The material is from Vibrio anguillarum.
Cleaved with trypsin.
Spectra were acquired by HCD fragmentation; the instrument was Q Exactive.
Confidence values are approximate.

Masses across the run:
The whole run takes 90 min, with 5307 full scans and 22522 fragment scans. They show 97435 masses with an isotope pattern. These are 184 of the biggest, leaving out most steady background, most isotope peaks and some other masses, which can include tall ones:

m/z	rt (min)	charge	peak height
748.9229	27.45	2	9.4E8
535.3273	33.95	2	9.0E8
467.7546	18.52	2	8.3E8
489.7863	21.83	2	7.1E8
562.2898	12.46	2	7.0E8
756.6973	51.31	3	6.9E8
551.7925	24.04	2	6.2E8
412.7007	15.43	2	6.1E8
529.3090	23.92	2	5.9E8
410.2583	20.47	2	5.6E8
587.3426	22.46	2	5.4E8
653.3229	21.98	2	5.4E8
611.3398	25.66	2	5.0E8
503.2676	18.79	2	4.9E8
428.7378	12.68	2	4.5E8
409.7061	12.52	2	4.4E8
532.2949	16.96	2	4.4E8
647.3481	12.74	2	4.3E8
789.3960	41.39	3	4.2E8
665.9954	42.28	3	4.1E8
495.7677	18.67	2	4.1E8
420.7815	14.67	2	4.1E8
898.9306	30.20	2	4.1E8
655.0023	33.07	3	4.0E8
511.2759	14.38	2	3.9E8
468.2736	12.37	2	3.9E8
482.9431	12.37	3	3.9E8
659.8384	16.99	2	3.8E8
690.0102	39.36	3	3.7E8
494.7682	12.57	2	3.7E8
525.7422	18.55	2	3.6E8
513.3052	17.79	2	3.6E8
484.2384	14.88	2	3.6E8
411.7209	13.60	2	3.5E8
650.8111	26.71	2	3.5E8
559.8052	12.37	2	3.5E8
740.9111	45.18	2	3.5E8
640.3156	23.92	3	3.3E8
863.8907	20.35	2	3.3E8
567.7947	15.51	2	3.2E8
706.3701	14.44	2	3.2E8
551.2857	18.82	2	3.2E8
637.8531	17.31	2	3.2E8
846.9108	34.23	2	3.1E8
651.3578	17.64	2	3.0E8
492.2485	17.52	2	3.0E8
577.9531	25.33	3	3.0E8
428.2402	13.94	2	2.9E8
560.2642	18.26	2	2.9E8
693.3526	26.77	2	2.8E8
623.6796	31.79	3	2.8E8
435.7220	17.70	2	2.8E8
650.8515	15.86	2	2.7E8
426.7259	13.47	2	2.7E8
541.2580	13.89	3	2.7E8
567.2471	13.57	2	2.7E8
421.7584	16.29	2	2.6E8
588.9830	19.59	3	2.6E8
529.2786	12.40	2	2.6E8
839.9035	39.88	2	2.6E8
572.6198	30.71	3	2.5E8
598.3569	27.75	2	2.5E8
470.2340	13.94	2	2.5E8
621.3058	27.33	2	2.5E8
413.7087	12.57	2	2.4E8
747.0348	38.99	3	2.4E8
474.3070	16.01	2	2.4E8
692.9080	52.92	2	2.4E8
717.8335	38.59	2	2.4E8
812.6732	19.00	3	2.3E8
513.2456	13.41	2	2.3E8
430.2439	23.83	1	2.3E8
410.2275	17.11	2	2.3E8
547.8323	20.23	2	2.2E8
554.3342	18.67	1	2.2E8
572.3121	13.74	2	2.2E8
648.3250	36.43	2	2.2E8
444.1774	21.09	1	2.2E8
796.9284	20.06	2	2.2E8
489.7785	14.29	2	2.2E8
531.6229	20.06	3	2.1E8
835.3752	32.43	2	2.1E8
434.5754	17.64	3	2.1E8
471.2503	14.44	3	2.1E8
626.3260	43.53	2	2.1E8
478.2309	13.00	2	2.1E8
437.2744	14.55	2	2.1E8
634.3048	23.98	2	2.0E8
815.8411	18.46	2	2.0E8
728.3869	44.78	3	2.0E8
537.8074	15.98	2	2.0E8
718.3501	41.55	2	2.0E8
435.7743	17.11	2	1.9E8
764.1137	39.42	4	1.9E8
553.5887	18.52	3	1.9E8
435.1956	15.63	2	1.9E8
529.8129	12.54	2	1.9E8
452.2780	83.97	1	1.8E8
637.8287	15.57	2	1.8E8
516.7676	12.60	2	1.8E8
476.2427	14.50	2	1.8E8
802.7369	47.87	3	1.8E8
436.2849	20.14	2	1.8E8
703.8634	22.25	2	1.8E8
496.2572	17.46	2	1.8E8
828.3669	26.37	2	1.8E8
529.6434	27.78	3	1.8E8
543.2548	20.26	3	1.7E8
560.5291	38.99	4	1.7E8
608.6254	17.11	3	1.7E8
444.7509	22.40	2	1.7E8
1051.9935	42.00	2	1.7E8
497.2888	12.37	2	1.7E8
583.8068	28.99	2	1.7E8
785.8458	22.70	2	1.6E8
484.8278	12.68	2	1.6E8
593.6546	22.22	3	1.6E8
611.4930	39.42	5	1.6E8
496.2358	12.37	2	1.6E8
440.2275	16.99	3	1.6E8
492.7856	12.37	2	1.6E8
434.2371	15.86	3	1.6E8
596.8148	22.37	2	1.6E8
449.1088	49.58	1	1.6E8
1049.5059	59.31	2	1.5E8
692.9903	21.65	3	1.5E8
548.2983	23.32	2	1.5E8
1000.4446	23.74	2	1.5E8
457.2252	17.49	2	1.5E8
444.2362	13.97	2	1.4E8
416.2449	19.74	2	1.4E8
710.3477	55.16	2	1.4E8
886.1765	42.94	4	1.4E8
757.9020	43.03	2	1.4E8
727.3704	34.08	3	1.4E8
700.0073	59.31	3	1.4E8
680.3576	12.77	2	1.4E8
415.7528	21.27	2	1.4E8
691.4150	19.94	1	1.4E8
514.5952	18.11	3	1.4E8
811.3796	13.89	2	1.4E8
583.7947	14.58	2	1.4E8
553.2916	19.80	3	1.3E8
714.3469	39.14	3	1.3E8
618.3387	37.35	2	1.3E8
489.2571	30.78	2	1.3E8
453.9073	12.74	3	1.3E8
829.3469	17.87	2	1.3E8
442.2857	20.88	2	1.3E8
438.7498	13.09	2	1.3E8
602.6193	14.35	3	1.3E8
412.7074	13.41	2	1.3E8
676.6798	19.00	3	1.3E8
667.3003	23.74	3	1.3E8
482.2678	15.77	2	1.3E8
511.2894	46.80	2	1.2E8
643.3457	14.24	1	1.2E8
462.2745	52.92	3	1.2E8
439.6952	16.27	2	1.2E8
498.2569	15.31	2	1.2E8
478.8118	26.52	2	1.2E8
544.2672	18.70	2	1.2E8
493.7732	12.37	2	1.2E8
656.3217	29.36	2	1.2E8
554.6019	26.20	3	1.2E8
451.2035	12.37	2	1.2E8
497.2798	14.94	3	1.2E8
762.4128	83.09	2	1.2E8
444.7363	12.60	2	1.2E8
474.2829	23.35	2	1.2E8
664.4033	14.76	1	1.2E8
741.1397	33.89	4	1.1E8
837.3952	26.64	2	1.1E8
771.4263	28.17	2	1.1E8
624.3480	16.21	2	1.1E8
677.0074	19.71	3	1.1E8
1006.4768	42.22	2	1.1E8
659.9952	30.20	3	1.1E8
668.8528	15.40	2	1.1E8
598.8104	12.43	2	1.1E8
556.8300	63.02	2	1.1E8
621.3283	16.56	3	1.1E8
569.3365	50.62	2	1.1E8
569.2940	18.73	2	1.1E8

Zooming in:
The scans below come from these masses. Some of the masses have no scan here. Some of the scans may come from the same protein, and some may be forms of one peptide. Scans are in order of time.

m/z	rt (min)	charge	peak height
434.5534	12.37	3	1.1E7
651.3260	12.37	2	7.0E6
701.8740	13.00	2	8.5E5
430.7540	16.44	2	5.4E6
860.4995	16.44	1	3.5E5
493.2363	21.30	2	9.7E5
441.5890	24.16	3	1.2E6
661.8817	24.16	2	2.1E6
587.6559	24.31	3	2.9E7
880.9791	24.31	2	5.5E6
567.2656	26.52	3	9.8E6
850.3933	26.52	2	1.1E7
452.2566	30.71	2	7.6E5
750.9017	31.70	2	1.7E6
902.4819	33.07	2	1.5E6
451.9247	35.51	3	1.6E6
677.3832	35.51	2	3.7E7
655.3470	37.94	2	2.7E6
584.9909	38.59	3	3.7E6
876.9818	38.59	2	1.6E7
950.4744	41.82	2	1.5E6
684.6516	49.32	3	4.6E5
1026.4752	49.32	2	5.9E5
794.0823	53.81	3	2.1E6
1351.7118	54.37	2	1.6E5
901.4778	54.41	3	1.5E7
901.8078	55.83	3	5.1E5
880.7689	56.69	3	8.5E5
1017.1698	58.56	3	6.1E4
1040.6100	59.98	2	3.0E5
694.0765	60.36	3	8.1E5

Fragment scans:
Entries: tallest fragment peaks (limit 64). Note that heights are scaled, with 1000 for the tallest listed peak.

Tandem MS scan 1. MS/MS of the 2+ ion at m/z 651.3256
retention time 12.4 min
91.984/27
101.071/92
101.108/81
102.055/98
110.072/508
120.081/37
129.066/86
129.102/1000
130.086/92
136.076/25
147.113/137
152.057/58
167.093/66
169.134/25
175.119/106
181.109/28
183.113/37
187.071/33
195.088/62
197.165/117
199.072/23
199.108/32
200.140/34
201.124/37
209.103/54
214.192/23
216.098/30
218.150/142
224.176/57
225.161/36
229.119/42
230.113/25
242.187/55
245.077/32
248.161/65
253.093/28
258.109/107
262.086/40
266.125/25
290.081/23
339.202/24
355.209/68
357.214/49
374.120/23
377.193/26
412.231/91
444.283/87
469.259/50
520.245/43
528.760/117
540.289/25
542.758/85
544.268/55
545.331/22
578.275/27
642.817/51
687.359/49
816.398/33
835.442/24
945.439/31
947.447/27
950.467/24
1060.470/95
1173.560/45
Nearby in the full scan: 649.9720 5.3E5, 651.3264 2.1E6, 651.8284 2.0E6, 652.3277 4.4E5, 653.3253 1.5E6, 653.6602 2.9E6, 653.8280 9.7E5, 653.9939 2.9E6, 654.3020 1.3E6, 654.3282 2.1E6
What each peak is:
- y1, 147.113
- y2, 218.150
- y3, 355.209
- y4, 412.231
- y5, 540.289
- y6, 687.359
- y7, 816.398
- y8, 945.439
- y9, 1060.470
- y10, 1173.560
- b2, 242.187
- b3, 357.214
- b8, 947.447
- b9++, 542.758
- b10++, 578.275
- y1-H2O, 129.102
- y1-NH3, 130.086
- y2-H2O, 200.140
- y2-NH3, 201.124
- b2-H2O, 224.176
- b2-NH3, 225.161
- b3-H2O, 339.202
- a1, 101.108
- a2, 214.192
- parent-NH3++, 642.817
- internal GHA, 266.125
- internal DEE, 374.120
- immonium Q, 101.071
- immonium E, 102.055
- immonium H, 110.072
- immonium F, 120.081
Candidate: KLDEEFQGHAK, very likely, 90%

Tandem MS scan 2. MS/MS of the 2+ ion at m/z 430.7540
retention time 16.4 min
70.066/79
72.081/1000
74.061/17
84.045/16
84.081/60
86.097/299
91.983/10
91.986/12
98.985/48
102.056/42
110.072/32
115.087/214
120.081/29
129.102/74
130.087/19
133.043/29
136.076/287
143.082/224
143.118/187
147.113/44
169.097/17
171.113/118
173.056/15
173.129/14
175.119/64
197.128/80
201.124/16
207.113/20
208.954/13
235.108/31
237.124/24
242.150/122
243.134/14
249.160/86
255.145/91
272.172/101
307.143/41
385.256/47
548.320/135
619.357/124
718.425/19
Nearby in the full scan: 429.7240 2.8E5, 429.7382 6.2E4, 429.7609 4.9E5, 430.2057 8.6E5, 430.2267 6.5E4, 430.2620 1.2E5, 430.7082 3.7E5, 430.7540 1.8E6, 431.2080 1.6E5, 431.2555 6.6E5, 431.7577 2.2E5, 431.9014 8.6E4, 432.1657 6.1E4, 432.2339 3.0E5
What each peak is:
- y1, 175.119
- y2, 272.172
- y3, 385.256
- y4, 548.320
- y5, 619.357
- y6, 718.425
- b2, 143.082
- b3, 242.150
- y2-NH3, 255.145
- a2, 115.087
- internal AV-CO, 143.118
- internal AV, 171.113
- internal AY-CO, 207.113
- internal AY, 235.108
- immonium P, 70.066
- immonium V, 72.081
- immonium L/I, 86.097
- immonium Y, 136.076
Candidate: AAVAYIPR, near certain, 99%

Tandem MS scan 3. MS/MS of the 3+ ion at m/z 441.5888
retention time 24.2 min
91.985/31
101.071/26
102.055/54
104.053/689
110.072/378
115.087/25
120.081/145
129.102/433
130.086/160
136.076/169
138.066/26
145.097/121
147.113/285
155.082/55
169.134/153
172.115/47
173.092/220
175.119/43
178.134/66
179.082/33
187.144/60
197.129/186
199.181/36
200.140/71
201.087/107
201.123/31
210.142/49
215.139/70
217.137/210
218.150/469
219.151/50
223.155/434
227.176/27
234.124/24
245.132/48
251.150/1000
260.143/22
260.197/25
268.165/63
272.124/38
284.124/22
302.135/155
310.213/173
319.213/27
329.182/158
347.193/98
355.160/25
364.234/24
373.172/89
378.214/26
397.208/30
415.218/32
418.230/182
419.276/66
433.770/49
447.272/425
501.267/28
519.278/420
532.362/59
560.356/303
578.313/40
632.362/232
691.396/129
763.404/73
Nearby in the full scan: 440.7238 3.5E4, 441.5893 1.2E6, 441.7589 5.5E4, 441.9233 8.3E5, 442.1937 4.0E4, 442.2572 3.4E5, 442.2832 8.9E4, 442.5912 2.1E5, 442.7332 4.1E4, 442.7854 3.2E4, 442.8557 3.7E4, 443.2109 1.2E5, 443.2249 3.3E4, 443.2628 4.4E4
What each peak is:
- y1, 147.113
- y2, 218.150
- y3, 347.193
- y4, 418.230
- y5, 519.278
- y5++, 260.143
- y6, 632.362
- y7, 763.404
- b2, 251.150
- b4, 447.272
- b5, 560.356
- b6, 691.396
- y1-H2O, 129.102
- y1-NH3, 130.086
- y2-H2O, 200.140
- y2-NH3, 201.123
- y3-H2O, 329.182
- y5-H2O, 501.267
- a2, 223.155
- a4, 419.276
- a5, 532.362
- internal TA-CO, 145.097
- internal TA-H2O, 155.082
- internal PV-CO, 169.134
- internal TA, 173.092
- internal IT-CO, 187.144
- internal PV, 197.129
- internal AE, 201.087
- internal IT, 215.139
- internal LM-CO, 217.137
- internal LM, 245.132
- internal AEA, 272.124
- internal TAE-H2O, 284.124
- internal TAE, 302.135
- internal LPV, 310.213
- internal TAEA, 373.172
- internal ITAE, 415.218
- immonium E, 102.055
- immonium M, 104.053
- immonium H, 110.072
Candidate: HLPVLMITAEAK, near certain, 99%

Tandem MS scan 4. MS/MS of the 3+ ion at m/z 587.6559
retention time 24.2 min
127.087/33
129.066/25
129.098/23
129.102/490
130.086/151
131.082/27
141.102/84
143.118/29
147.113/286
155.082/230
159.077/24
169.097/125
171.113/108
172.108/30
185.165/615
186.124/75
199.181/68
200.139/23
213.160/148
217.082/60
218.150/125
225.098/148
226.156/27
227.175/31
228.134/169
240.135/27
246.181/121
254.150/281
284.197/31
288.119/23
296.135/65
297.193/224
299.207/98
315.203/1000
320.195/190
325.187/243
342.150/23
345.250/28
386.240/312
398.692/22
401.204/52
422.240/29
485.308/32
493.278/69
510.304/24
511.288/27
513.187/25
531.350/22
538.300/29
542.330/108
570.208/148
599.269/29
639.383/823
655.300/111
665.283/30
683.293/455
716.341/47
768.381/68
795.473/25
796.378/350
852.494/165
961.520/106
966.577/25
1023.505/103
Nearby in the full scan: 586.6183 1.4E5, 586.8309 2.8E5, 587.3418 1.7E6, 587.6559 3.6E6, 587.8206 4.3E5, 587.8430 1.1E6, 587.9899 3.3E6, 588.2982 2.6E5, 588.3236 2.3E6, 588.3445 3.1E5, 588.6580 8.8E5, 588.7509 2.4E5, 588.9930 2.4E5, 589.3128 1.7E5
What each peak is:
- y1, 147.113
- y2, 218.150
- y3, 315.203
- y4, 386.240
- y5, 485.308
- y6, 542.330
- y7, 639.383
- y7++, 320.195
- y9, 795.473
- y10, 852.494
- b2, 225.098
- b3, 296.135
- b5, 513.187
- b6, 570.208
- b7, 683.293
- b7++, 342.150
- b8, 796.378
- b8++, 398.692
- b11, 1023.505
- y1-H2O, 129.102
- y1-NH3, 130.086
- y2-H2O, 200.139
- y3-H2O, 297.193
- b7-H2O, 665.283
- a7, 655.300
- a8, 768.381
- internal PG-CO, 127.087
- internal AG, 129.066
- internal AP-CO, 141.102
- internal GL-CO, 143.118
- internal PG, 155.082
- internal AP, 169.097
- internal GL, 171.113
- internal LI-CO, 199.181
- internal LI, 227.175
- internal LGG, 228.134
- internal APA, 240.135
- internal GVP, 254.150
- internal GLI, 284.197
- internal PGVA, 325.187
- internal PGVAP, 422.240
- internal PGVAPA, 493.278
Candidate: SHAGC(cam)GLILGGVPGVAPAK, toss-up, 60%; or SHAGC(cam)GLLLGGVPGVAPAK, long shot, 35%
These differ only by I and L, which have the same mass.

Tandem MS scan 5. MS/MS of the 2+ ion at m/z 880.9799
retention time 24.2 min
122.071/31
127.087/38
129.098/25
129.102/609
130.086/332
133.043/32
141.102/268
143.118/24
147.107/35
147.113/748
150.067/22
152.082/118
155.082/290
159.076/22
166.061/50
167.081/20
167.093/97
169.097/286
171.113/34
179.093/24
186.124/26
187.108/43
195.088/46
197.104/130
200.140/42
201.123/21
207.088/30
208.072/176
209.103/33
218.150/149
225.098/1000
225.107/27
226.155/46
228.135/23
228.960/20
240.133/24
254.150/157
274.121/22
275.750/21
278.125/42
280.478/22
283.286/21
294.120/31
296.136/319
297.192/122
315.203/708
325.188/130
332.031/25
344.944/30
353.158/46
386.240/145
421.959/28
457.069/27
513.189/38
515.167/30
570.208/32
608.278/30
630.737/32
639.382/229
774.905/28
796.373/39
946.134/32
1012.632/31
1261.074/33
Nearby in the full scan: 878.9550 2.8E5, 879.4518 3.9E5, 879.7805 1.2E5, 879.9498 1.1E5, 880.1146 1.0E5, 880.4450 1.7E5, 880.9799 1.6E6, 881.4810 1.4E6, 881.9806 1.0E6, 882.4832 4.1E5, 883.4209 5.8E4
What each peak is:
- y1, 147.113
- y2, 218.150
- y3, 315.203
- y4, 386.240
- y7, 639.382
- b2, 225.098
- b3, 296.136
- b4, 353.158
- b5, 513.189
- b6, 570.208
- b8, 796.373
- y1-H2O, 129.102
- y1-NH3, 130.086
- y2-H2O, 200.140
- y2-NH3, 201.123
- y3-H2O, 297.192
- b2-H2O, 207.088
- b3-H2O, 278.125
- a2, 197.104
- internal PG-CO, 127.087
- internal AP-CO, 141.102
- internal GL-CO, 143.118
- internal PG, 155.082
- internal AP, 169.097
- internal GL, 171.113
- internal HA, 209.103
- internal LGG, 228.135
- internal APA, 240.133
- internal GVP, 254.150
- internal PGVA, 325.188
- immonium C(cam), 133.043
Candidate: SHAGC(cam)GLILGGVPGVAPAK, toss-up, 60%; or SHAGC(cam)GLLLGGVPGVAPAK, long shot, 35%
These differ only by I and L, which have the same mass.

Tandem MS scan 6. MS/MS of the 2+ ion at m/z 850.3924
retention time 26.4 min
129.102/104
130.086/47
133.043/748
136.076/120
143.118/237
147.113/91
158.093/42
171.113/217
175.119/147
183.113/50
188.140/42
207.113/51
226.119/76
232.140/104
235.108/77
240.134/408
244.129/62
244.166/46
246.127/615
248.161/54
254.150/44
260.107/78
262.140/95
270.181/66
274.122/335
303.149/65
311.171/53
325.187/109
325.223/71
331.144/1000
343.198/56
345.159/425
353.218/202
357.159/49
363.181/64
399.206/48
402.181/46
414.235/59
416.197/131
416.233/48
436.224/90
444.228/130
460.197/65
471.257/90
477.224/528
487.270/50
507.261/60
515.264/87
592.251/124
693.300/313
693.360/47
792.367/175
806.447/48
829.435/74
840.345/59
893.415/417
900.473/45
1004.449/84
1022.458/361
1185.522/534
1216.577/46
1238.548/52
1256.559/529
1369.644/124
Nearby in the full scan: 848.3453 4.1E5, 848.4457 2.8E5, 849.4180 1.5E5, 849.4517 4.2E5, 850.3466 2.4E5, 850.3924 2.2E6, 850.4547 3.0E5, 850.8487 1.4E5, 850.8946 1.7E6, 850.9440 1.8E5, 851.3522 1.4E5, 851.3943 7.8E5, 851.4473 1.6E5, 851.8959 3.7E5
What each peak is:
- y1, 175.119
- y2, 232.140
- y3, 363.181
- y4, 477.224
- y5, 592.251
- y6, 693.300
- y7, 792.367
- y8, 893.415
- y9, 1022.458
- y10, 1185.522
- y11, 1256.559
- y12, 1369.644
- b2, 171.113
- b3, 331.144
- b4, 444.228
- b5, 515.264
- y1-NH3, 158.093
- y4-NH3, 460.197
- y9-H2O, 1004.449
- y11-H2O, 1238.548
- a2, 143.118
- a3, 303.149
- a4, 416.233
- a5, 487.270
- internal AY-CO, 207.113
- internal AY, 235.108
- internal C(cam)I-CO, 246.127
- internal VC(cam), 260.107
- internal C(cam)I, 274.122
- internal C(cam)IA, 345.159
- immonium C(cam), 133.043
- immonium Y, 136.076
Candidate: AVC(cam)IAYETVTDNMGR, near certain, 99%
Another precursor seems to contribute: IGVLTSGGDAPGMNAAIR, charge 2, m/z 850.44; its peaks: b3 270.181, y8 829.435, y9 900.473, y13 1216.577

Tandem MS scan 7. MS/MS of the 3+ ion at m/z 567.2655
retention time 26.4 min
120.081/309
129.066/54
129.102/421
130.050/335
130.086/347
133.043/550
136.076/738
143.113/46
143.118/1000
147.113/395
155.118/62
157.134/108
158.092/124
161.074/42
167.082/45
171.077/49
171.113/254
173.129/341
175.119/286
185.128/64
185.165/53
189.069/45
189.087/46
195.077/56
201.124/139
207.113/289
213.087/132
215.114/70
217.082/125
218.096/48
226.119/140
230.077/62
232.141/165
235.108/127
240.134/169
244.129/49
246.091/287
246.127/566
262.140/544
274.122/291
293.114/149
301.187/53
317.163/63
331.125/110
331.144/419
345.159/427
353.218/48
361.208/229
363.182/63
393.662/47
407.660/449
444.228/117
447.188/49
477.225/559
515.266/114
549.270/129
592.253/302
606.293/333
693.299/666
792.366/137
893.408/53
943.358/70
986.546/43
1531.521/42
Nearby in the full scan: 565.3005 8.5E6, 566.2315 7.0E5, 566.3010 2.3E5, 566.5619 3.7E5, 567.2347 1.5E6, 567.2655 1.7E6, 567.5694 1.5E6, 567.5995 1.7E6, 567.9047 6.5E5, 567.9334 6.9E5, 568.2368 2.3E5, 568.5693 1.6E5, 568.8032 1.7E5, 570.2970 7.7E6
The same neutral mass as scan 6, at another charge and at about the same time. The peaks in common include scan 6's y1, y2, y3, y4, y5, y6, y7 and y8.
What each peak is:
- y1, 175.119
- y2, 232.141
- y3, 363.182
- y4, 477.225
- y5, 592.253
- y6, 693.299
- y7, 792.366
- y8, 893.408
- b2, 171.113
- b3, 331.144
- b4, 444.228
- b5, 515.266
- y1-NH3, 158.092
- y2-NH3, 215.114
- a2, 143.118
- internal TDN, 331.125
- internal C(cam)IA, 345.159
- immonium C(cam), 133.043
- immonium Y, 136.076
Candidate: AVC(cam)IAYETVTDNMGR, near certain, 99%

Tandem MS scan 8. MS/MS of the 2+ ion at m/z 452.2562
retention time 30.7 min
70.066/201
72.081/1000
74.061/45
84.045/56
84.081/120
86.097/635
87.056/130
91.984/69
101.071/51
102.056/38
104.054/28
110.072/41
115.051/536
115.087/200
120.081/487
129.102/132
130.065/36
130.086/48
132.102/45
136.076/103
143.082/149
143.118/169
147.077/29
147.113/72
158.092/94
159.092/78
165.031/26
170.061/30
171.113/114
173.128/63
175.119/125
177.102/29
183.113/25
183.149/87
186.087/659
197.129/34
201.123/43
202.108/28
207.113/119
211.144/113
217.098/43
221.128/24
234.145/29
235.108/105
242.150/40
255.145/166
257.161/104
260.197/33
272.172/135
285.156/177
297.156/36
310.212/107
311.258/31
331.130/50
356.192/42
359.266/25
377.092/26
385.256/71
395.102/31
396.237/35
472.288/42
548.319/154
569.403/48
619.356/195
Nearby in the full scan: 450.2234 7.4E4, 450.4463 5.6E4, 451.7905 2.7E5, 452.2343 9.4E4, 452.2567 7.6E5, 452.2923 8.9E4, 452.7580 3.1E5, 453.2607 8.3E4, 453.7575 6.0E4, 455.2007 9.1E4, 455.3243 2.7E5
Against scan 2, the neutral mass is about 43.00 Da heavier. Recurring here: scan 2's y1, y2, y3, y4 and y5. Moved by the same mass: that scan's b2 to 186.087, b3 to 285.156.
What each peak is:
- y1, 175.119
- y2, 272.172
- y3, 385.256
- y4, 548.319
- y5, 619.356
- b1, 115.051
- b2, 186.087
- b3, 285.156
- b4, 356.192
- y2-NH3, 255.145
- a1, 87.056
- a2, 158.092
- a3, 257.161
- internal AV-CO, 143.118
- internal AV, 171.113
- internal IP-CO, 183.149
- internal AY-CO, 207.113
- internal IP, 211.144
- internal AY, 235.108
- internal AVA, 242.150
- immonium P, 70.066
- immonium V, 72.081
- immonium L/I, 86.097
- immonium Y, 136.076
Candidate: (carb)-AAVAYIPR, very likely, 85%

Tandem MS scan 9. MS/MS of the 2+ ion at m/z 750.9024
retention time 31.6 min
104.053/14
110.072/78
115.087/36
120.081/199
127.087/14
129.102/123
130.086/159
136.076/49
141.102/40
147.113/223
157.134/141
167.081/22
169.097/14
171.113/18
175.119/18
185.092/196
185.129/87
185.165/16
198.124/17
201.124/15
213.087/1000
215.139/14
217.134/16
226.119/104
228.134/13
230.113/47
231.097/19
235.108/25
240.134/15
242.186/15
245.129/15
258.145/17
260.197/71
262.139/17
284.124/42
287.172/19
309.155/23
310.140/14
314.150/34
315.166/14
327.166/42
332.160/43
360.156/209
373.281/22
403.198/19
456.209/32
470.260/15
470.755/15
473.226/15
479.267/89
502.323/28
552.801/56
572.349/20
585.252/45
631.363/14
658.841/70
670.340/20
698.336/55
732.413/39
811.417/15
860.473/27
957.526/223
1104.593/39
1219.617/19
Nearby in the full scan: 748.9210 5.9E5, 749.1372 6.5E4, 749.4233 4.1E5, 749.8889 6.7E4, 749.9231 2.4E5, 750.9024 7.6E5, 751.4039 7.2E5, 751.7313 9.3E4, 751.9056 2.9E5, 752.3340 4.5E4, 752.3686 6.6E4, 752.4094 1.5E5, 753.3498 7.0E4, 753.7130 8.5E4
What each peak is:
- y1, 147.113
- y2, 260.197
- y3, 373.281
- y4, 502.323
- y5, 631.363
- y6, 732.413
- y7, 860.473
- y8, 957.526
- y8++, 479.267
- y9, 1104.593
- y9++, 552.801
- y10, 1219.617
- y11++, 658.841
- b2, 185.129
- y1-H2O, 129.102
- y1-NH3, 130.086
- y2-H2O, 242.186
- y8-H2O++, 470.260
- y8-NH3++, 470.755
- a2, 157.134
- internal APD, 284.124
- internal PQT-H2O, 309.155
- internal PQT, 327.166
- internal PDF, 360.156
- internal PQTE, 456.209
- internal TEEL, 473.226
- internal PQTEE, 585.252
- internal PQTEEL, 698.336
- immonium F, 120.081
Candidate: LAPDFPQTEELIK, near certain, 99%

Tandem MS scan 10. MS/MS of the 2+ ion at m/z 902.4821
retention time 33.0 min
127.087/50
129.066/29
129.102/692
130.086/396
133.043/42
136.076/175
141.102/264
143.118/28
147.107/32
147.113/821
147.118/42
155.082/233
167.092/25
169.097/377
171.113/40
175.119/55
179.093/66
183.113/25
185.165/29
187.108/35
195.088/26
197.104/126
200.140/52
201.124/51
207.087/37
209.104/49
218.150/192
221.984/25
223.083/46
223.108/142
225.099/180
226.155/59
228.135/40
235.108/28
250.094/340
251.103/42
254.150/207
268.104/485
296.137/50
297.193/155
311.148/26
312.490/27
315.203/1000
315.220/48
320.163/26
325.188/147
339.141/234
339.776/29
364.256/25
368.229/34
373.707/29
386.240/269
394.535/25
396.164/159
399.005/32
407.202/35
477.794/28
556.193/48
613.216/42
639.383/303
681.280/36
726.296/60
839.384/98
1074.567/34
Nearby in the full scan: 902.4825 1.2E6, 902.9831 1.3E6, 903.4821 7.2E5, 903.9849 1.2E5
What each peak is:
- y1, 147.113
- y2, 218.150
- y3, 315.203
- y4, 386.240
- y7, 639.383
- b2, 268.104
- b3, 339.141
- b4, 396.164
- b5, 556.193
- b6, 613.216
- b7, 726.296
- b8, 839.384
- y1-H2O, 129.102
- y1-NH3, 130.086
- y2-H2O, 200.140
- y2-NH3, 201.124
- y3-H2O, 297.193
- y4-H2O, 368.229
- b2-H2O, 250.094
- a3, 311.148
- internal PG-CO, 127.087
- internal AG, 129.066
- internal AP-CO, 141.102
- internal GL-CO, 143.118
- internal PG, 155.082
- internal AP, 169.097
- internal GL, 171.113
- internal HA, 209.104
- internal LGG, 228.135
- internal GVP, 254.150
- internal PGVA, 325.188
- immonium C(cam), 133.043
Candidate: (carb)-SHAGC(cam)GLILGGVPGVAPAK, toss-up, 50%; or (carb)-SHAGC(cam)GLLLGGVPGVAPAK, toss-up, 40%
These differ only by I and L, which have the same mass.

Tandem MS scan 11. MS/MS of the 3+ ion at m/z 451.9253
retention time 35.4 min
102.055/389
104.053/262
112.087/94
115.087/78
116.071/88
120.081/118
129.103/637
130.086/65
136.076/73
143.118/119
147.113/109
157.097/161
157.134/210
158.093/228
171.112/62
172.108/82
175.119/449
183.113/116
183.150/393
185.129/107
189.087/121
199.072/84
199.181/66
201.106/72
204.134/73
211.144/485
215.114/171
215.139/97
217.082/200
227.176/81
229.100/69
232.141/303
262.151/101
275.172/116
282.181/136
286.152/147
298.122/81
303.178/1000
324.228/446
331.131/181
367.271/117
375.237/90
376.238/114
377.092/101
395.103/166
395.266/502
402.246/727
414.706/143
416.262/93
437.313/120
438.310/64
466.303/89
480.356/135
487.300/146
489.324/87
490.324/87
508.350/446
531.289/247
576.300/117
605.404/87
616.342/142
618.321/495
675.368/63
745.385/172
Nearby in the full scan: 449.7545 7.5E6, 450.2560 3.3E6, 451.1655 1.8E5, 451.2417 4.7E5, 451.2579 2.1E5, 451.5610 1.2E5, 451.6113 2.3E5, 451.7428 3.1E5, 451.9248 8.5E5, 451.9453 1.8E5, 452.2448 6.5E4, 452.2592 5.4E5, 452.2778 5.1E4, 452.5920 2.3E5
What each peak is:
- y1, 175.119
- y2, 232.141
- y3, 303.178
- y4, 402.246
- y5, 531.289
- y6, 618.321
- b2, 211.144
- b3, 324.228
- b4, 437.313
- b5, 508.350
- b6, 605.404
- y1-NH3, 158.093
- y2-NH3, 215.114
- y3-NH3, 286.152
- y8-H2O++, 414.706
- a2, 183.150
- a5, 480.356
- internal VA-CO, 143.118
- internal VA, 171.112
- internal SE-CO, 189.087
- internal SE-H2O, 199.072
- internal LL-CO, 199.181
- internal PM-CO, 201.106
- internal SE, 217.082
- internal LL, 227.176
- internal PM, 229.100
- internal LAP, 282.181
- internal PLLA, 395.266
- immonium E, 102.055
- immonium M, 104.053
- immonium R-NH3, 112.087
Candidate: LPLLAPMSEVAGR, near certain, 99%
Another precursor seems to contribute: LAAPLIVVATEAGK, charge 3, m/z 451.61; its peaks: y1 147.113, b2 185.129, y2 204.134, y3 275.172, b5 466.303, y6 576.300, y7 675.368

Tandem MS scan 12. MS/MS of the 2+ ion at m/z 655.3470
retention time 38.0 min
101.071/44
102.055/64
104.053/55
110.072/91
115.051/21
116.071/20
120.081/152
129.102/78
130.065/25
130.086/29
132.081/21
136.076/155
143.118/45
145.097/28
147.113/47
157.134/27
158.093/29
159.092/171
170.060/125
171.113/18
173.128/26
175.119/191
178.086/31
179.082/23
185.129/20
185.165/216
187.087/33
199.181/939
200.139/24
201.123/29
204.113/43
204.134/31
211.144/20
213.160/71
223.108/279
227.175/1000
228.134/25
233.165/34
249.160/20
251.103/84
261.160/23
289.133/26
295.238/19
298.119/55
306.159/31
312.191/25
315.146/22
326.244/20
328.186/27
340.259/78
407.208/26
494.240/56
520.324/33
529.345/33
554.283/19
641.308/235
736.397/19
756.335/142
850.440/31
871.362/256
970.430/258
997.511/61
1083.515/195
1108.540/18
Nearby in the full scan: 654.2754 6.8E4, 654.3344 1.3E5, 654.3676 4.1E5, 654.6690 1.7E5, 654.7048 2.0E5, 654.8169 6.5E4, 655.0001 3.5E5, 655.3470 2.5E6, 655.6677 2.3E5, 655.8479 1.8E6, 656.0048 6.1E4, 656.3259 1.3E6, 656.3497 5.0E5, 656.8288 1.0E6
What each peak is:
- y1, 175.119
- y2, 306.159
- y3, 407.208
- y4, 494.240
- y5, 641.308
- y6, 756.335
- y7, 871.362
- y8, 970.430
- y9, 1083.515
- b2, 227.175
- b3, 340.259
- y1-NH3, 158.093
- y2-NH3, 289.133
- a2, 199.181
- internal IV-CO, 185.165
- internal IV, 213.160
- internal LIV, 326.244
- internal IVD, 328.186
- immonium M, 104.053
- immonium F, 120.081
Candidate: ILIVDDFSTMR, near certain, 99%
Another precursor seems to contribute: WQFNTDVVFR, charge 2, m/z 656.33; its peaks: b2 315.146, y4 520.324, y6 736.397, y7 850.440, y8 997.511

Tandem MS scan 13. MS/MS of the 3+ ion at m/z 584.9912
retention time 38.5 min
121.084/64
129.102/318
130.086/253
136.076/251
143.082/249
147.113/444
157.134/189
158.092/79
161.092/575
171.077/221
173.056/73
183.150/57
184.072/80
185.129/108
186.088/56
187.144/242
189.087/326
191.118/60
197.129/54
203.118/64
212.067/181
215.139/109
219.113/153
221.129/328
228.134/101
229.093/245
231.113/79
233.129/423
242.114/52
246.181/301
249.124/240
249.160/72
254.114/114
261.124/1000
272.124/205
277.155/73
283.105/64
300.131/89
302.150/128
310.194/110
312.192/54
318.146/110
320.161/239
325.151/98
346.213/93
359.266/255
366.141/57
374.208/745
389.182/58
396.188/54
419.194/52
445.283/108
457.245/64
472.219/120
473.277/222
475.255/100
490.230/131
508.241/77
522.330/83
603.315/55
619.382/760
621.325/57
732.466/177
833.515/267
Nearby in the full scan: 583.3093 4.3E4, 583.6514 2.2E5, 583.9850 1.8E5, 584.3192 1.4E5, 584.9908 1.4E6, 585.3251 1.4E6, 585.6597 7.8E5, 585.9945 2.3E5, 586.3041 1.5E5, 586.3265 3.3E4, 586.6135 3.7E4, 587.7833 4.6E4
What each peak is:
- y1, 147.113
- y2, 246.181
- y3, 359.266
- y4, 522.330
- y5, 619.382
- y5++, 310.194
- y6, 732.466
- y7, 833.515
- b2, 189.087
- b5, 508.241
- b6, 621.325
- y1-H2O, 129.102
- y1-NH3, 130.086
- b2-H2O, 171.077
- b3-H2O, 272.124
- b4-H2O, 419.194
- b5-H2O, 490.230
- b6-H2O, 603.315
- a2, 161.092
- internal NNA, 300.131
- internal TFA-H2O, 302.150
- internal TLP, 312.192
- internal TFA, 320.161
- internal LPY, 374.208
- internal PYIV, 473.277
- internal TLPY, 475.255
- immonium Y, 136.076
Candidate: TSTFALNNATLPYIVK, near certain, 99%

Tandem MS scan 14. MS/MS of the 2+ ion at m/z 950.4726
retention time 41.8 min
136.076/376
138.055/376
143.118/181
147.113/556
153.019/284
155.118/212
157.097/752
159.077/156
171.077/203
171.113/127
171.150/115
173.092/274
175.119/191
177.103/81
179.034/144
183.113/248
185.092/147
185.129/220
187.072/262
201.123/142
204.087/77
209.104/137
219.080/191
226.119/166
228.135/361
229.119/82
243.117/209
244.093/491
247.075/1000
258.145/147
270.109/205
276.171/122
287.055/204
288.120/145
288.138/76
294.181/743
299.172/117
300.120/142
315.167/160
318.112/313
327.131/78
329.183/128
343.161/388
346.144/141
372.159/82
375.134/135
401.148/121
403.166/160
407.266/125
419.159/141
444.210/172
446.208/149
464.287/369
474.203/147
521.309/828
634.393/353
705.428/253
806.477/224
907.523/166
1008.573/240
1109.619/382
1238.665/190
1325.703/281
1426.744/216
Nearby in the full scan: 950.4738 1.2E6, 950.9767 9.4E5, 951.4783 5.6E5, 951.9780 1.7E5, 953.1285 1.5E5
What each peak is:
- y1, 147.113
- y2, 294.181
- y3, 407.266
- y4, 464.287
- y5, 521.309
- y6, 634.393
- y7, 705.428
- y8, 806.477
- y9, 907.523
- y10, 1008.573
- y11, 1109.619
- y12, 1238.665
- y13, 1325.703
- y14, 1426.744
- b2, 157.097
- b3, 288.138
- b4, 403.166
- b5, 474.203
- y2-H2O, 276.171
- a5, 446.208
- internal LGG, 228.135
- internal DAT-H2O, 270.109
- internal DAT, 288.120
- internal ALGG, 299.172
- internal MDA, 318.112
- internal VMD, 346.144
- internal MDAT, 419.159
Candidate: GVMDATSETTTTALGGIFK, near certain, 99%

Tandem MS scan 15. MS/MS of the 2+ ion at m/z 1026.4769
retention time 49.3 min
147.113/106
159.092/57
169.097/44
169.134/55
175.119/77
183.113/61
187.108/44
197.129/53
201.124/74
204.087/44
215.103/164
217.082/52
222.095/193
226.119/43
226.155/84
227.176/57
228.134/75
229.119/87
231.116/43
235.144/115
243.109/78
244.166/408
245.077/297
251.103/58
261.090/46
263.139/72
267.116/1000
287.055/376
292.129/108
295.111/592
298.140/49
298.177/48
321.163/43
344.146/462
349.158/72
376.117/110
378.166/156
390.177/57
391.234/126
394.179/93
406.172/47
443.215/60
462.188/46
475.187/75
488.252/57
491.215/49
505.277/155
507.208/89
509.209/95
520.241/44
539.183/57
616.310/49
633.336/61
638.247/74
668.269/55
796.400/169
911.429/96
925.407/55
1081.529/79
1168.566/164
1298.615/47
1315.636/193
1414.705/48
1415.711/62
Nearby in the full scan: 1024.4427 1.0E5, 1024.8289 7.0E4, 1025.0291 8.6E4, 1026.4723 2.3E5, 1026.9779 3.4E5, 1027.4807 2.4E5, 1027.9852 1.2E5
What each peak is:
- y1, 147.113
- y2, 244.166
- y3, 391.234
- y4, 505.277
- y5, 633.336
- y6, 796.400
- y7, 911.429
- y9, 1081.529
- y10, 1168.566
- y11, 1315.636
- y12, 1414.705
- b2, 295.111
- b3, 394.179
- b4, 509.209
- b5, 638.247
- y2-H2O, 226.155
- y4-NH3, 488.252
- y5-NH3, 616.310
- y11-NH3, 1298.615
- a2, 267.116
- internal VD-CO, 187.108
- internal EV-CO, 201.124
- internal VD, 215.103
- internal DE-CO, 217.082
- internal EV, 229.119
- internal YV-CO, 235.144
- internal QN, 243.109
- internal DE, 245.077
- internal YV, 263.139
- internal YQ, 292.129
- internal VDE, 344.146
- internal YVD, 378.166
- internal QNF, 390.177
- internal YQN, 406.172
- internal VDEV, 443.215
- internal DEVF, 491.215
- internal YVDE, 507.208
- internal LDYQ, 520.241
- y12 13C, 1415.711
Candidate: MYVDEVFSGLDYQNFPK, near certain, 99%

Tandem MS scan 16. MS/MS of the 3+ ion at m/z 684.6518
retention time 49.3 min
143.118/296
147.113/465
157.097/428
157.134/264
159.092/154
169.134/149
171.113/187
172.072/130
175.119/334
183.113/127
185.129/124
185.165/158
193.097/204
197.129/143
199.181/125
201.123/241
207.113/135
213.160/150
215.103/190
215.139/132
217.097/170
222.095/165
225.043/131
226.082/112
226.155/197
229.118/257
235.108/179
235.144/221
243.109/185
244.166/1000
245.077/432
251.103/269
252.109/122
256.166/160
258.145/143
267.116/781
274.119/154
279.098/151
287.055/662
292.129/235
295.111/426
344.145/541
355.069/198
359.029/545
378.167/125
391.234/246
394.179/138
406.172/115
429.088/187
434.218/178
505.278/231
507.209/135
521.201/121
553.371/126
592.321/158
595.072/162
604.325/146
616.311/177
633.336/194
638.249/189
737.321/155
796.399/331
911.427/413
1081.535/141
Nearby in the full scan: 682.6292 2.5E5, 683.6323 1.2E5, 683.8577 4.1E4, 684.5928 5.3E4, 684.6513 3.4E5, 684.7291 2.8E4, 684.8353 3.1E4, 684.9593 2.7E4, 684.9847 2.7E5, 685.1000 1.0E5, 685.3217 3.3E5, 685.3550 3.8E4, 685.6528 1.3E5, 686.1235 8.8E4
Same neutral mass as scan 15, in a different charge state and at about the same time. Recurring here: that scan's y1, y2, y3, y4, y5, y6, y7 and y9.
What each peak is:
- y1, 147.113
- y2, 244.166
- y3, 391.234
- y4, 505.278
- y5, 633.336
- y6, 796.399
- y7, 911.427
- y9, 1081.535
- b2, 295.111
- b3, 394.179
- b5, 638.249
- b6, 737.321
- y2-H2O, 226.155
- y5-NH3, 616.311
- a2, 267.116
- internal SGL, 258.145
- internal FSG-H2O, 274.119
- internal FSG, 292.129
- internal VDE, 344.145
- internal YVD, 378.167
- internal YQN, 406.172
- internal YVDE, 507.209
- internal DYQN, 521.201
Candidate: MYVDEVFSGLDYQNFPK, near certain, 99%

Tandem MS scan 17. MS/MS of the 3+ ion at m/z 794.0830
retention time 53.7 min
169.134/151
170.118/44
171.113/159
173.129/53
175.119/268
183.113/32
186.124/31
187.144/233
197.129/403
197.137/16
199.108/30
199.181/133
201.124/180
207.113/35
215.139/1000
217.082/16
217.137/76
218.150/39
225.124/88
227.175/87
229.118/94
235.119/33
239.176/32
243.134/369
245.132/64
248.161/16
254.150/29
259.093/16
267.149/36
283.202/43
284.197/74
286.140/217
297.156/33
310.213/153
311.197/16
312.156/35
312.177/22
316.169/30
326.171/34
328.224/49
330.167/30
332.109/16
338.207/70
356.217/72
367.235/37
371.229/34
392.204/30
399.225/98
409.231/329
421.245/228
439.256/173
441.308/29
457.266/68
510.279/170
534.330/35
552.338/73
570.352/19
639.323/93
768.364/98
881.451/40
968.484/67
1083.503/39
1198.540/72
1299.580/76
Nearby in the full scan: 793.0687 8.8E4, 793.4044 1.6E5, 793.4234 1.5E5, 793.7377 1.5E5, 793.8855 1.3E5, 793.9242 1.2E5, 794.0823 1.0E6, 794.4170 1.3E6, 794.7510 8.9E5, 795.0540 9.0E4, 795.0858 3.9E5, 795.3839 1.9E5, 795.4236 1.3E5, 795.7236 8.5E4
What each peak is:
- y1, 175.119
- y2, 312.177
- y3, 409.231
- y4, 510.279
- y5, 639.323
- y6, 768.364
- y7, 881.451
- y8, 968.484
- y9, 1083.503
- y10, 1198.540
- y11, 1299.580
- b2, 243.134
- b3, 356.217
- b4, 457.266
- b5, 570.352
- y3-NH3, 392.204
- b2-H2O, 225.124
- b3-H2O, 338.207
- b4-H2O, 439.256
- b5-H2O, 552.338
- a2, 215.139
- a3, 328.224
- internal LG, 171.113
- internal SL-CO, 173.129
- internal SL-H2O, 183.113
- internal TP, 199.108
- internal IL-CO, 199.181
- internal SL, 201.124
- internal TD, 217.082
- internal IL, 227.175
- internal LD, 229.118
- internal PH, 235.119
- internal EE, 259.093
- internal LLG, 284.197
- internal GLD, 286.140
- internal DLT-H2O, 312.156
- internal DLT, 330.167
- internal TDD, 332.109
- internal LGLD, 399.225
- internal ILTL, 441.308
Candidate: EILTLLGLDLTDDSLEETPHR, near certain, 99%

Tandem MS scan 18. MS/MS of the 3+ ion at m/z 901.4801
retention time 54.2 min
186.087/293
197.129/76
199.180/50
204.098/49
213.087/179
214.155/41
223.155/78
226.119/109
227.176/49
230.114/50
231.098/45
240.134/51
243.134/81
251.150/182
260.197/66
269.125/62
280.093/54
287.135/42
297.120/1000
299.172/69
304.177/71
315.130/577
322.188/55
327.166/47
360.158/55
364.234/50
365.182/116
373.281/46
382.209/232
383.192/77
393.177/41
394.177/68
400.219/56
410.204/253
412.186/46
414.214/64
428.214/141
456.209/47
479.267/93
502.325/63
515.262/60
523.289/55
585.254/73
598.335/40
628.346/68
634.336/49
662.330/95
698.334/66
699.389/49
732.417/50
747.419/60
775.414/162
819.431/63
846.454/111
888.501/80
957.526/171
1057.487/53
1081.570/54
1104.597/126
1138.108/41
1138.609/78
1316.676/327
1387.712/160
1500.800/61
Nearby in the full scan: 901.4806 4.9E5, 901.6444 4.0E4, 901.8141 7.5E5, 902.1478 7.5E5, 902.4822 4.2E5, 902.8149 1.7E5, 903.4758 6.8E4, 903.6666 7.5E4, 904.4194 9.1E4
Compared with scan 9, this peptide measures about 1201.63 Da heavier. The peaks in common include that scan's y2, y3, y4, y6, y8, y8++ and y9.
What each peak is:
- y2, 260.197
- y3, 373.281
- y4, 502.325
- y6, 732.417
- y8, 957.526
- y8++, 479.267
- y9, 1104.597
- y11, 1316.676
- y12, 1387.712
- y13, 1500.800
- y14++, 819.431
- y18++, 1081.570
- y19++, 1138.108
- b3, 315.130
- b4, 428.214
- b3-H2O, 297.120
- b4-H2O, 410.204
- b5-H2O, 523.289
- a3, 287.135
- a4, 400.219
- internal GQ, 186.087
- internal IL-CO, 199.180
- internal PD, 213.087
- internal LH-CO, 223.155
- internal PQ, 226.119
- internal IL, 227.176
- internal QT, 230.114
- internal TE, 231.098
- internal EL, 243.134
- internal LH, 251.150
- internal GQI, 299.172
- internal HLA, 322.188
- internal PQT, 327.166
- internal PDF, 360.158
- internal LHL, 364.234
- internal FTY-H2O, 394.177
- internal FTY, 412.186
- internal YLH, 414.214
- internal PQTE, 456.209
- internal TYLH, 515.262
- internal PQTEE, 585.254
- internal PQTEEL, 698.334
- y19++ 13C, 1138.609
Candidate: EGQILFTYLHLAPDFPQTEELIK, near certain, 99%

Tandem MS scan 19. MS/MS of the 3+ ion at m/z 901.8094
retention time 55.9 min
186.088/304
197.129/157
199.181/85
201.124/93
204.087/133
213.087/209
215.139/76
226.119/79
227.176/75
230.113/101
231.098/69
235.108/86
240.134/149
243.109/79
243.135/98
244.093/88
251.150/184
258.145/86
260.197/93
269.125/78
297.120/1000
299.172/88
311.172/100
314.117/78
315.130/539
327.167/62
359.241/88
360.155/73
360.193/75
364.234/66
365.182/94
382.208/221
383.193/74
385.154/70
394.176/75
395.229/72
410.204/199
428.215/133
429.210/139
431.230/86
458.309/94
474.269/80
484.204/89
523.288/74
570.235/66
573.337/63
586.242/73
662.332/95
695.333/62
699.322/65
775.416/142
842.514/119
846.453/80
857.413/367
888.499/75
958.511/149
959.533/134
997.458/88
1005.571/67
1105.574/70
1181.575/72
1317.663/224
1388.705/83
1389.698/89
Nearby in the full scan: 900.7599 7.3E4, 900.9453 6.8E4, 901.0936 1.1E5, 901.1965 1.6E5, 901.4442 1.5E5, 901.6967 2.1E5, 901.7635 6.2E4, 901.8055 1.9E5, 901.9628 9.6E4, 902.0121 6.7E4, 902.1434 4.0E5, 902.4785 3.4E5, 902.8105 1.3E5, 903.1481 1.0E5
Against scan 18, this peptide measures about 0.99 Da heavier. Recurring here: scan 18's b3, b4 and y2. Shifted by that mass: scan 18's y8 to 958.511, y9 to 1105.574, y11 to 1317.663, y12 to 1388.705.
What each peak is:
- y2, 260.197
- y7++, 431.230
- y8, 958.511
- y9, 1105.574
- y11, 1317.663
- y12, 1388.705
- b3, 315.130
- b4, 428.215
- b3-H2O, 297.120
- b4-H2O, 410.204
- b5-H2O, 523.288
- internal GQI, 299.172
- internal PDF, 360.155
- internal LHL, 364.234
- internal PQ(deam)TEEL, 699.322
- y12 13C, 1389.698
Candidate: EGQILFTYLHLAPDFPQ(deam)TEELIK, likely, 80%

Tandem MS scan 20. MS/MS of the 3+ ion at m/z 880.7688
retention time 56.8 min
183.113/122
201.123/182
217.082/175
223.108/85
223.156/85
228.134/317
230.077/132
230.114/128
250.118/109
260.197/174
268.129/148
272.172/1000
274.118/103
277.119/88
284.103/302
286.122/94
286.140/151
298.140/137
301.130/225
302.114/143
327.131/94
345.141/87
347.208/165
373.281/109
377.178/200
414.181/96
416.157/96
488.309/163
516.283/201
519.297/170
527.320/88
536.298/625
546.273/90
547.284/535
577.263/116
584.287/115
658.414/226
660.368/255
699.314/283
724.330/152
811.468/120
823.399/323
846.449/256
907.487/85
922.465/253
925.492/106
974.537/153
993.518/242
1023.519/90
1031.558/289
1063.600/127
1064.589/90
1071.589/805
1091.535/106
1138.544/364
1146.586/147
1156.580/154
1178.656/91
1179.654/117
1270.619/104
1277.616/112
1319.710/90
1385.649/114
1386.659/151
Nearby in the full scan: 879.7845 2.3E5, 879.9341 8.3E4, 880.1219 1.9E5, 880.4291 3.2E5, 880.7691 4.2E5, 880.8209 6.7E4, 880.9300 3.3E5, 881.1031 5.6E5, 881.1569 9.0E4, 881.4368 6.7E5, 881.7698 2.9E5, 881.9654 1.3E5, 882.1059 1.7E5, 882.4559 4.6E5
What each peak is:
- y2, 260.197
- y3, 373.281
- y4, 488.309
- y6, 658.414
- y9, 974.537
- y10, 1071.589
- y10++, 536.298
- b5, 577.263
- b6, 724.330
- b7, 823.399
- b8, 922.465
- b9, 1023.519
- b10, 1138.544
- internal MPG, 286.122
- internal GID, 286.140
- internal PGMQ, 414.181
- internal DWN, 416.157
- internal PGMQGI, 584.287
Candidate: KGDFEFVVTDWNMPGMQGIDLLK, near certain, 99%

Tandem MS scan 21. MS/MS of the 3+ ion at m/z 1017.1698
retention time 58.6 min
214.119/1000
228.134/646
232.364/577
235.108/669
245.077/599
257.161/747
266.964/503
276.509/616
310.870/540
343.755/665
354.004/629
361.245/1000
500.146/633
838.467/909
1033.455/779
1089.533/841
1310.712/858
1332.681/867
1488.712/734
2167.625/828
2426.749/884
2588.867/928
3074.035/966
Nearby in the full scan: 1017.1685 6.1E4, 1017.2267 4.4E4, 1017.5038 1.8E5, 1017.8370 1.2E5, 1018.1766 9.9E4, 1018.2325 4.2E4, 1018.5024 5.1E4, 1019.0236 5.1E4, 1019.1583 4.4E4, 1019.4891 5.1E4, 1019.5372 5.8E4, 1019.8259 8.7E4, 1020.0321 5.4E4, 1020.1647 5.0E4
What each peak is: no ion series assigned
Candidate: no peptide assigned

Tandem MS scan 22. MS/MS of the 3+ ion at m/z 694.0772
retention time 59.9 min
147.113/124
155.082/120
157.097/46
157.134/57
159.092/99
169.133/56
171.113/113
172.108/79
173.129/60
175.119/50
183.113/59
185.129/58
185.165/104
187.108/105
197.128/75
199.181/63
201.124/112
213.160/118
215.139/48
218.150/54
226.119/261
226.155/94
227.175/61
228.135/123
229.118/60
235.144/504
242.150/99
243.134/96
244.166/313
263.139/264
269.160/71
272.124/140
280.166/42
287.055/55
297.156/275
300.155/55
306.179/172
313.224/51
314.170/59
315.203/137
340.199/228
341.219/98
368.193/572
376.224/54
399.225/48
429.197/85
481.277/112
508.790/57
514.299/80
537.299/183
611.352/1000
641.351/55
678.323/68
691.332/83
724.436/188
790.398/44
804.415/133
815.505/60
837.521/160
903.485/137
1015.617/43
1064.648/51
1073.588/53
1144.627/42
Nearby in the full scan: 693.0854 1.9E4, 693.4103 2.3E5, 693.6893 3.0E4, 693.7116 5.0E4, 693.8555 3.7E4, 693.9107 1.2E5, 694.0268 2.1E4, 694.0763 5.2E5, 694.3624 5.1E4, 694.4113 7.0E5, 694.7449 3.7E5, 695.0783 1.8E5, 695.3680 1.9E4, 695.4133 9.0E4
What each peak is:
- y1, 147.113
- y2, 244.166
- y3, 315.203
- y6, 514.299
- y7, 611.352
- y7++, 306.179
- y8, 724.436
- y9, 837.521
- y12, 1064.648
- b2, 263.139
- b3, 376.224
- b6, 691.332
- b7, 804.415
- b8, 903.485
- b10, 1073.588
- b11, 1144.627
- y2-H2O, 226.155
- a2, 235.144
- internal PG, 155.082
- internal IG, 171.113
- internal VL-CO, 185.165
- internal LI-CO, 199.181
- internal DL-CO, 201.124
- internal VL, 213.160
- internal LE-CO, 215.139
- internal PGA, 226.119
- internal LI, 227.175
- internal GAV, 228.135
- internal DL, 229.118
- internal IGA, 242.150
- internal LE, 243.134
- internal PGAA, 297.156
- internal ADL, 300.155
- internal LEA, 314.170
- internal VIGA, 341.219
- internal PGAAA, 368.193
- internal ADLV, 399.225
- internal LEAD, 429.197
Candidate: YVLEADLVIGAVLIPGAAAPK, near certain, 99%

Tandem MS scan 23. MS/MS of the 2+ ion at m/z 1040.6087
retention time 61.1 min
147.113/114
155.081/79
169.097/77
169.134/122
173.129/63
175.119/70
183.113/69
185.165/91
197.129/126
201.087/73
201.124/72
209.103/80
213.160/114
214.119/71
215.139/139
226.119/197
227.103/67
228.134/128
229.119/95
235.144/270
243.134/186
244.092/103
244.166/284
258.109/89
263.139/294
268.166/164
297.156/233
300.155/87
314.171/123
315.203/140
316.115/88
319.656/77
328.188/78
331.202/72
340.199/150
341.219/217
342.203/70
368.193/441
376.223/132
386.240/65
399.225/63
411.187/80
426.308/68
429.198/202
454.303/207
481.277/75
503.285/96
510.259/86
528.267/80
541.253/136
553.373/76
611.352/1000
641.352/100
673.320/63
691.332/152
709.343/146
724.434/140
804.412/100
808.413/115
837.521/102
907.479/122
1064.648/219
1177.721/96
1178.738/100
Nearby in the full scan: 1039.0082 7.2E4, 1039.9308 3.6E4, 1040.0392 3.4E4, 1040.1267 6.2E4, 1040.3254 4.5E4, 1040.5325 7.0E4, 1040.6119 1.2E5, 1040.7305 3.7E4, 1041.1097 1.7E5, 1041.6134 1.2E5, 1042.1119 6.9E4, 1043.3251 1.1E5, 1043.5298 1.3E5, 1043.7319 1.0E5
The same neutral mass as scan 22, in a different charge state. The peaks in common include that scan's b7, y1, y2, y3, y7, y8, y9 and y12.
What each peak is:
- y1, 147.113
- y2, 244.166
- y3, 315.203
- y4, 386.240
- y7, 611.352
- y8, 724.434
- y9, 837.521
- y12, 1064.648
- y13, 1177.721
- b2, 263.139
- b3, 376.223
- b6, 691.332
- b7, 804.412
- b6-H2O, 673.320
- a2, 235.144
- internal AAA, 214.119
- internal PGA, 226.119
- internal GAV, 228.134
- internal IPG, 268.166
- internal PGAA, 297.156
- internal ADL, 300.155
- internal LEA, 314.171
- internal EAD, 316.115
- internal DLV, 328.188
- internal VIGA, 341.219
- internal VLE, 342.203
- internal PGAAA, 368.193
- internal ADLV, 399.225
- internal LEAD, 429.198
Candidate: YVLEADLVIGAVLIPGAAAPK, near certain, 99%

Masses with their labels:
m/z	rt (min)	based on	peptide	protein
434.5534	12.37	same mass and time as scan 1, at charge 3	KLDEEFQGHAK	ald
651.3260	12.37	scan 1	KLDEEFQGHAK	ald
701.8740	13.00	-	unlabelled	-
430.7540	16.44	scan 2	AAVAYIPR	folE
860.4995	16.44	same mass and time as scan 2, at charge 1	AAVAYIPR	folE
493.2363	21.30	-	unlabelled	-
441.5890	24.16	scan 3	HLPVLMITAEAK	cheY
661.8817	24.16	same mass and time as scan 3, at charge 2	HLPVLMITAEAK	cheY
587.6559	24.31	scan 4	SHAGC(cam)GLILGGVPGVAPAK (I or L uncertain)	ald
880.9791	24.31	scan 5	SHAGC(cam)GLILGGVPGVAPAK (I or L uncertain)	ald
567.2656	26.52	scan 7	AVC(cam)IAYETVTDNMGR	ald
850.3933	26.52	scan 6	AVC(cam)IAYETVTDNMGR	ald
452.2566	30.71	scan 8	(carb)-AAVAYIPR	folE
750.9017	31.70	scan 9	LAPDFPQTEELIK	ald
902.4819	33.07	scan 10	(carb)-SHAGC(cam)GLILGGVPGVAPAK (I or L uncertain)	ald
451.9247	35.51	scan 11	LPLLAPMSEVAGR	ald
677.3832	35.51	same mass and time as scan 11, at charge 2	LPLLAPMSEVAGR	ald
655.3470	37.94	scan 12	ILIVDDFSTMR	cheY
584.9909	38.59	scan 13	TSTFALNNATLPYIVK	ald
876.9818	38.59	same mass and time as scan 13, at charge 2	TSTFALNNATLPYIVK	ald
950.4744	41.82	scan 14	GVMDATSETTTTALGGIFK	folE
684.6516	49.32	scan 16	MYVDEVFSGLDYQNFPK	folE
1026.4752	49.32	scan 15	MYVDEVFSGLDYQNFPK	folE
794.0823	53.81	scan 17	EILTLLGLDLTDDSLEETPHR	folE
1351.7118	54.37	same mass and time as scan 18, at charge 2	EGQILFTYLHLAPDFPQTEELIK	ald
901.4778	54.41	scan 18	EGQILFTYLHLAPDFPQTEELIK	ald
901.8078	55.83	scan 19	EGQILFTYLHLAPDFPQ(deam)TEELIK (uncertain)	ald, if the peptide is right
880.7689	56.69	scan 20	KGDFEFVVTDWNMPGMQGIDLLK	cheY
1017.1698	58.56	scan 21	unlabelled	-
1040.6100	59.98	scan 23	YVLEADLVIGAVLIPGAAAPK	ald
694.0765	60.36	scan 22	YVLEADLVIGAVLIPGAAAPK	ald

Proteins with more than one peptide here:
- Scans 1, 4, 5, 6, 7, 9, 10, 11, 13, 18, 22 and 23: 8 peptides of Alanine dehydrogenase (ald, A0ABD4KGP8). These scans cover residues 87-109, 112-139, 152-170, 206-216, 228-248 and 308-323 of its 374 residues. Scan 19 may belong here too.
- Scans 2, 8, 14, 15, 16 and 17: 4 peptides of GTP cyclohydrolase 1 (folE, A0A191W7W5). These scans cover residues 44-64, 68-84, 120-127 and 185-203 of its 217 residues.
- Scans 3, 12 and 20: 3 peptides of Chemotaxis protein CheY-3 (cheY, A0A191W575). These scans cover residues 3-13, 43-65 and 75-86 of its 122 residues.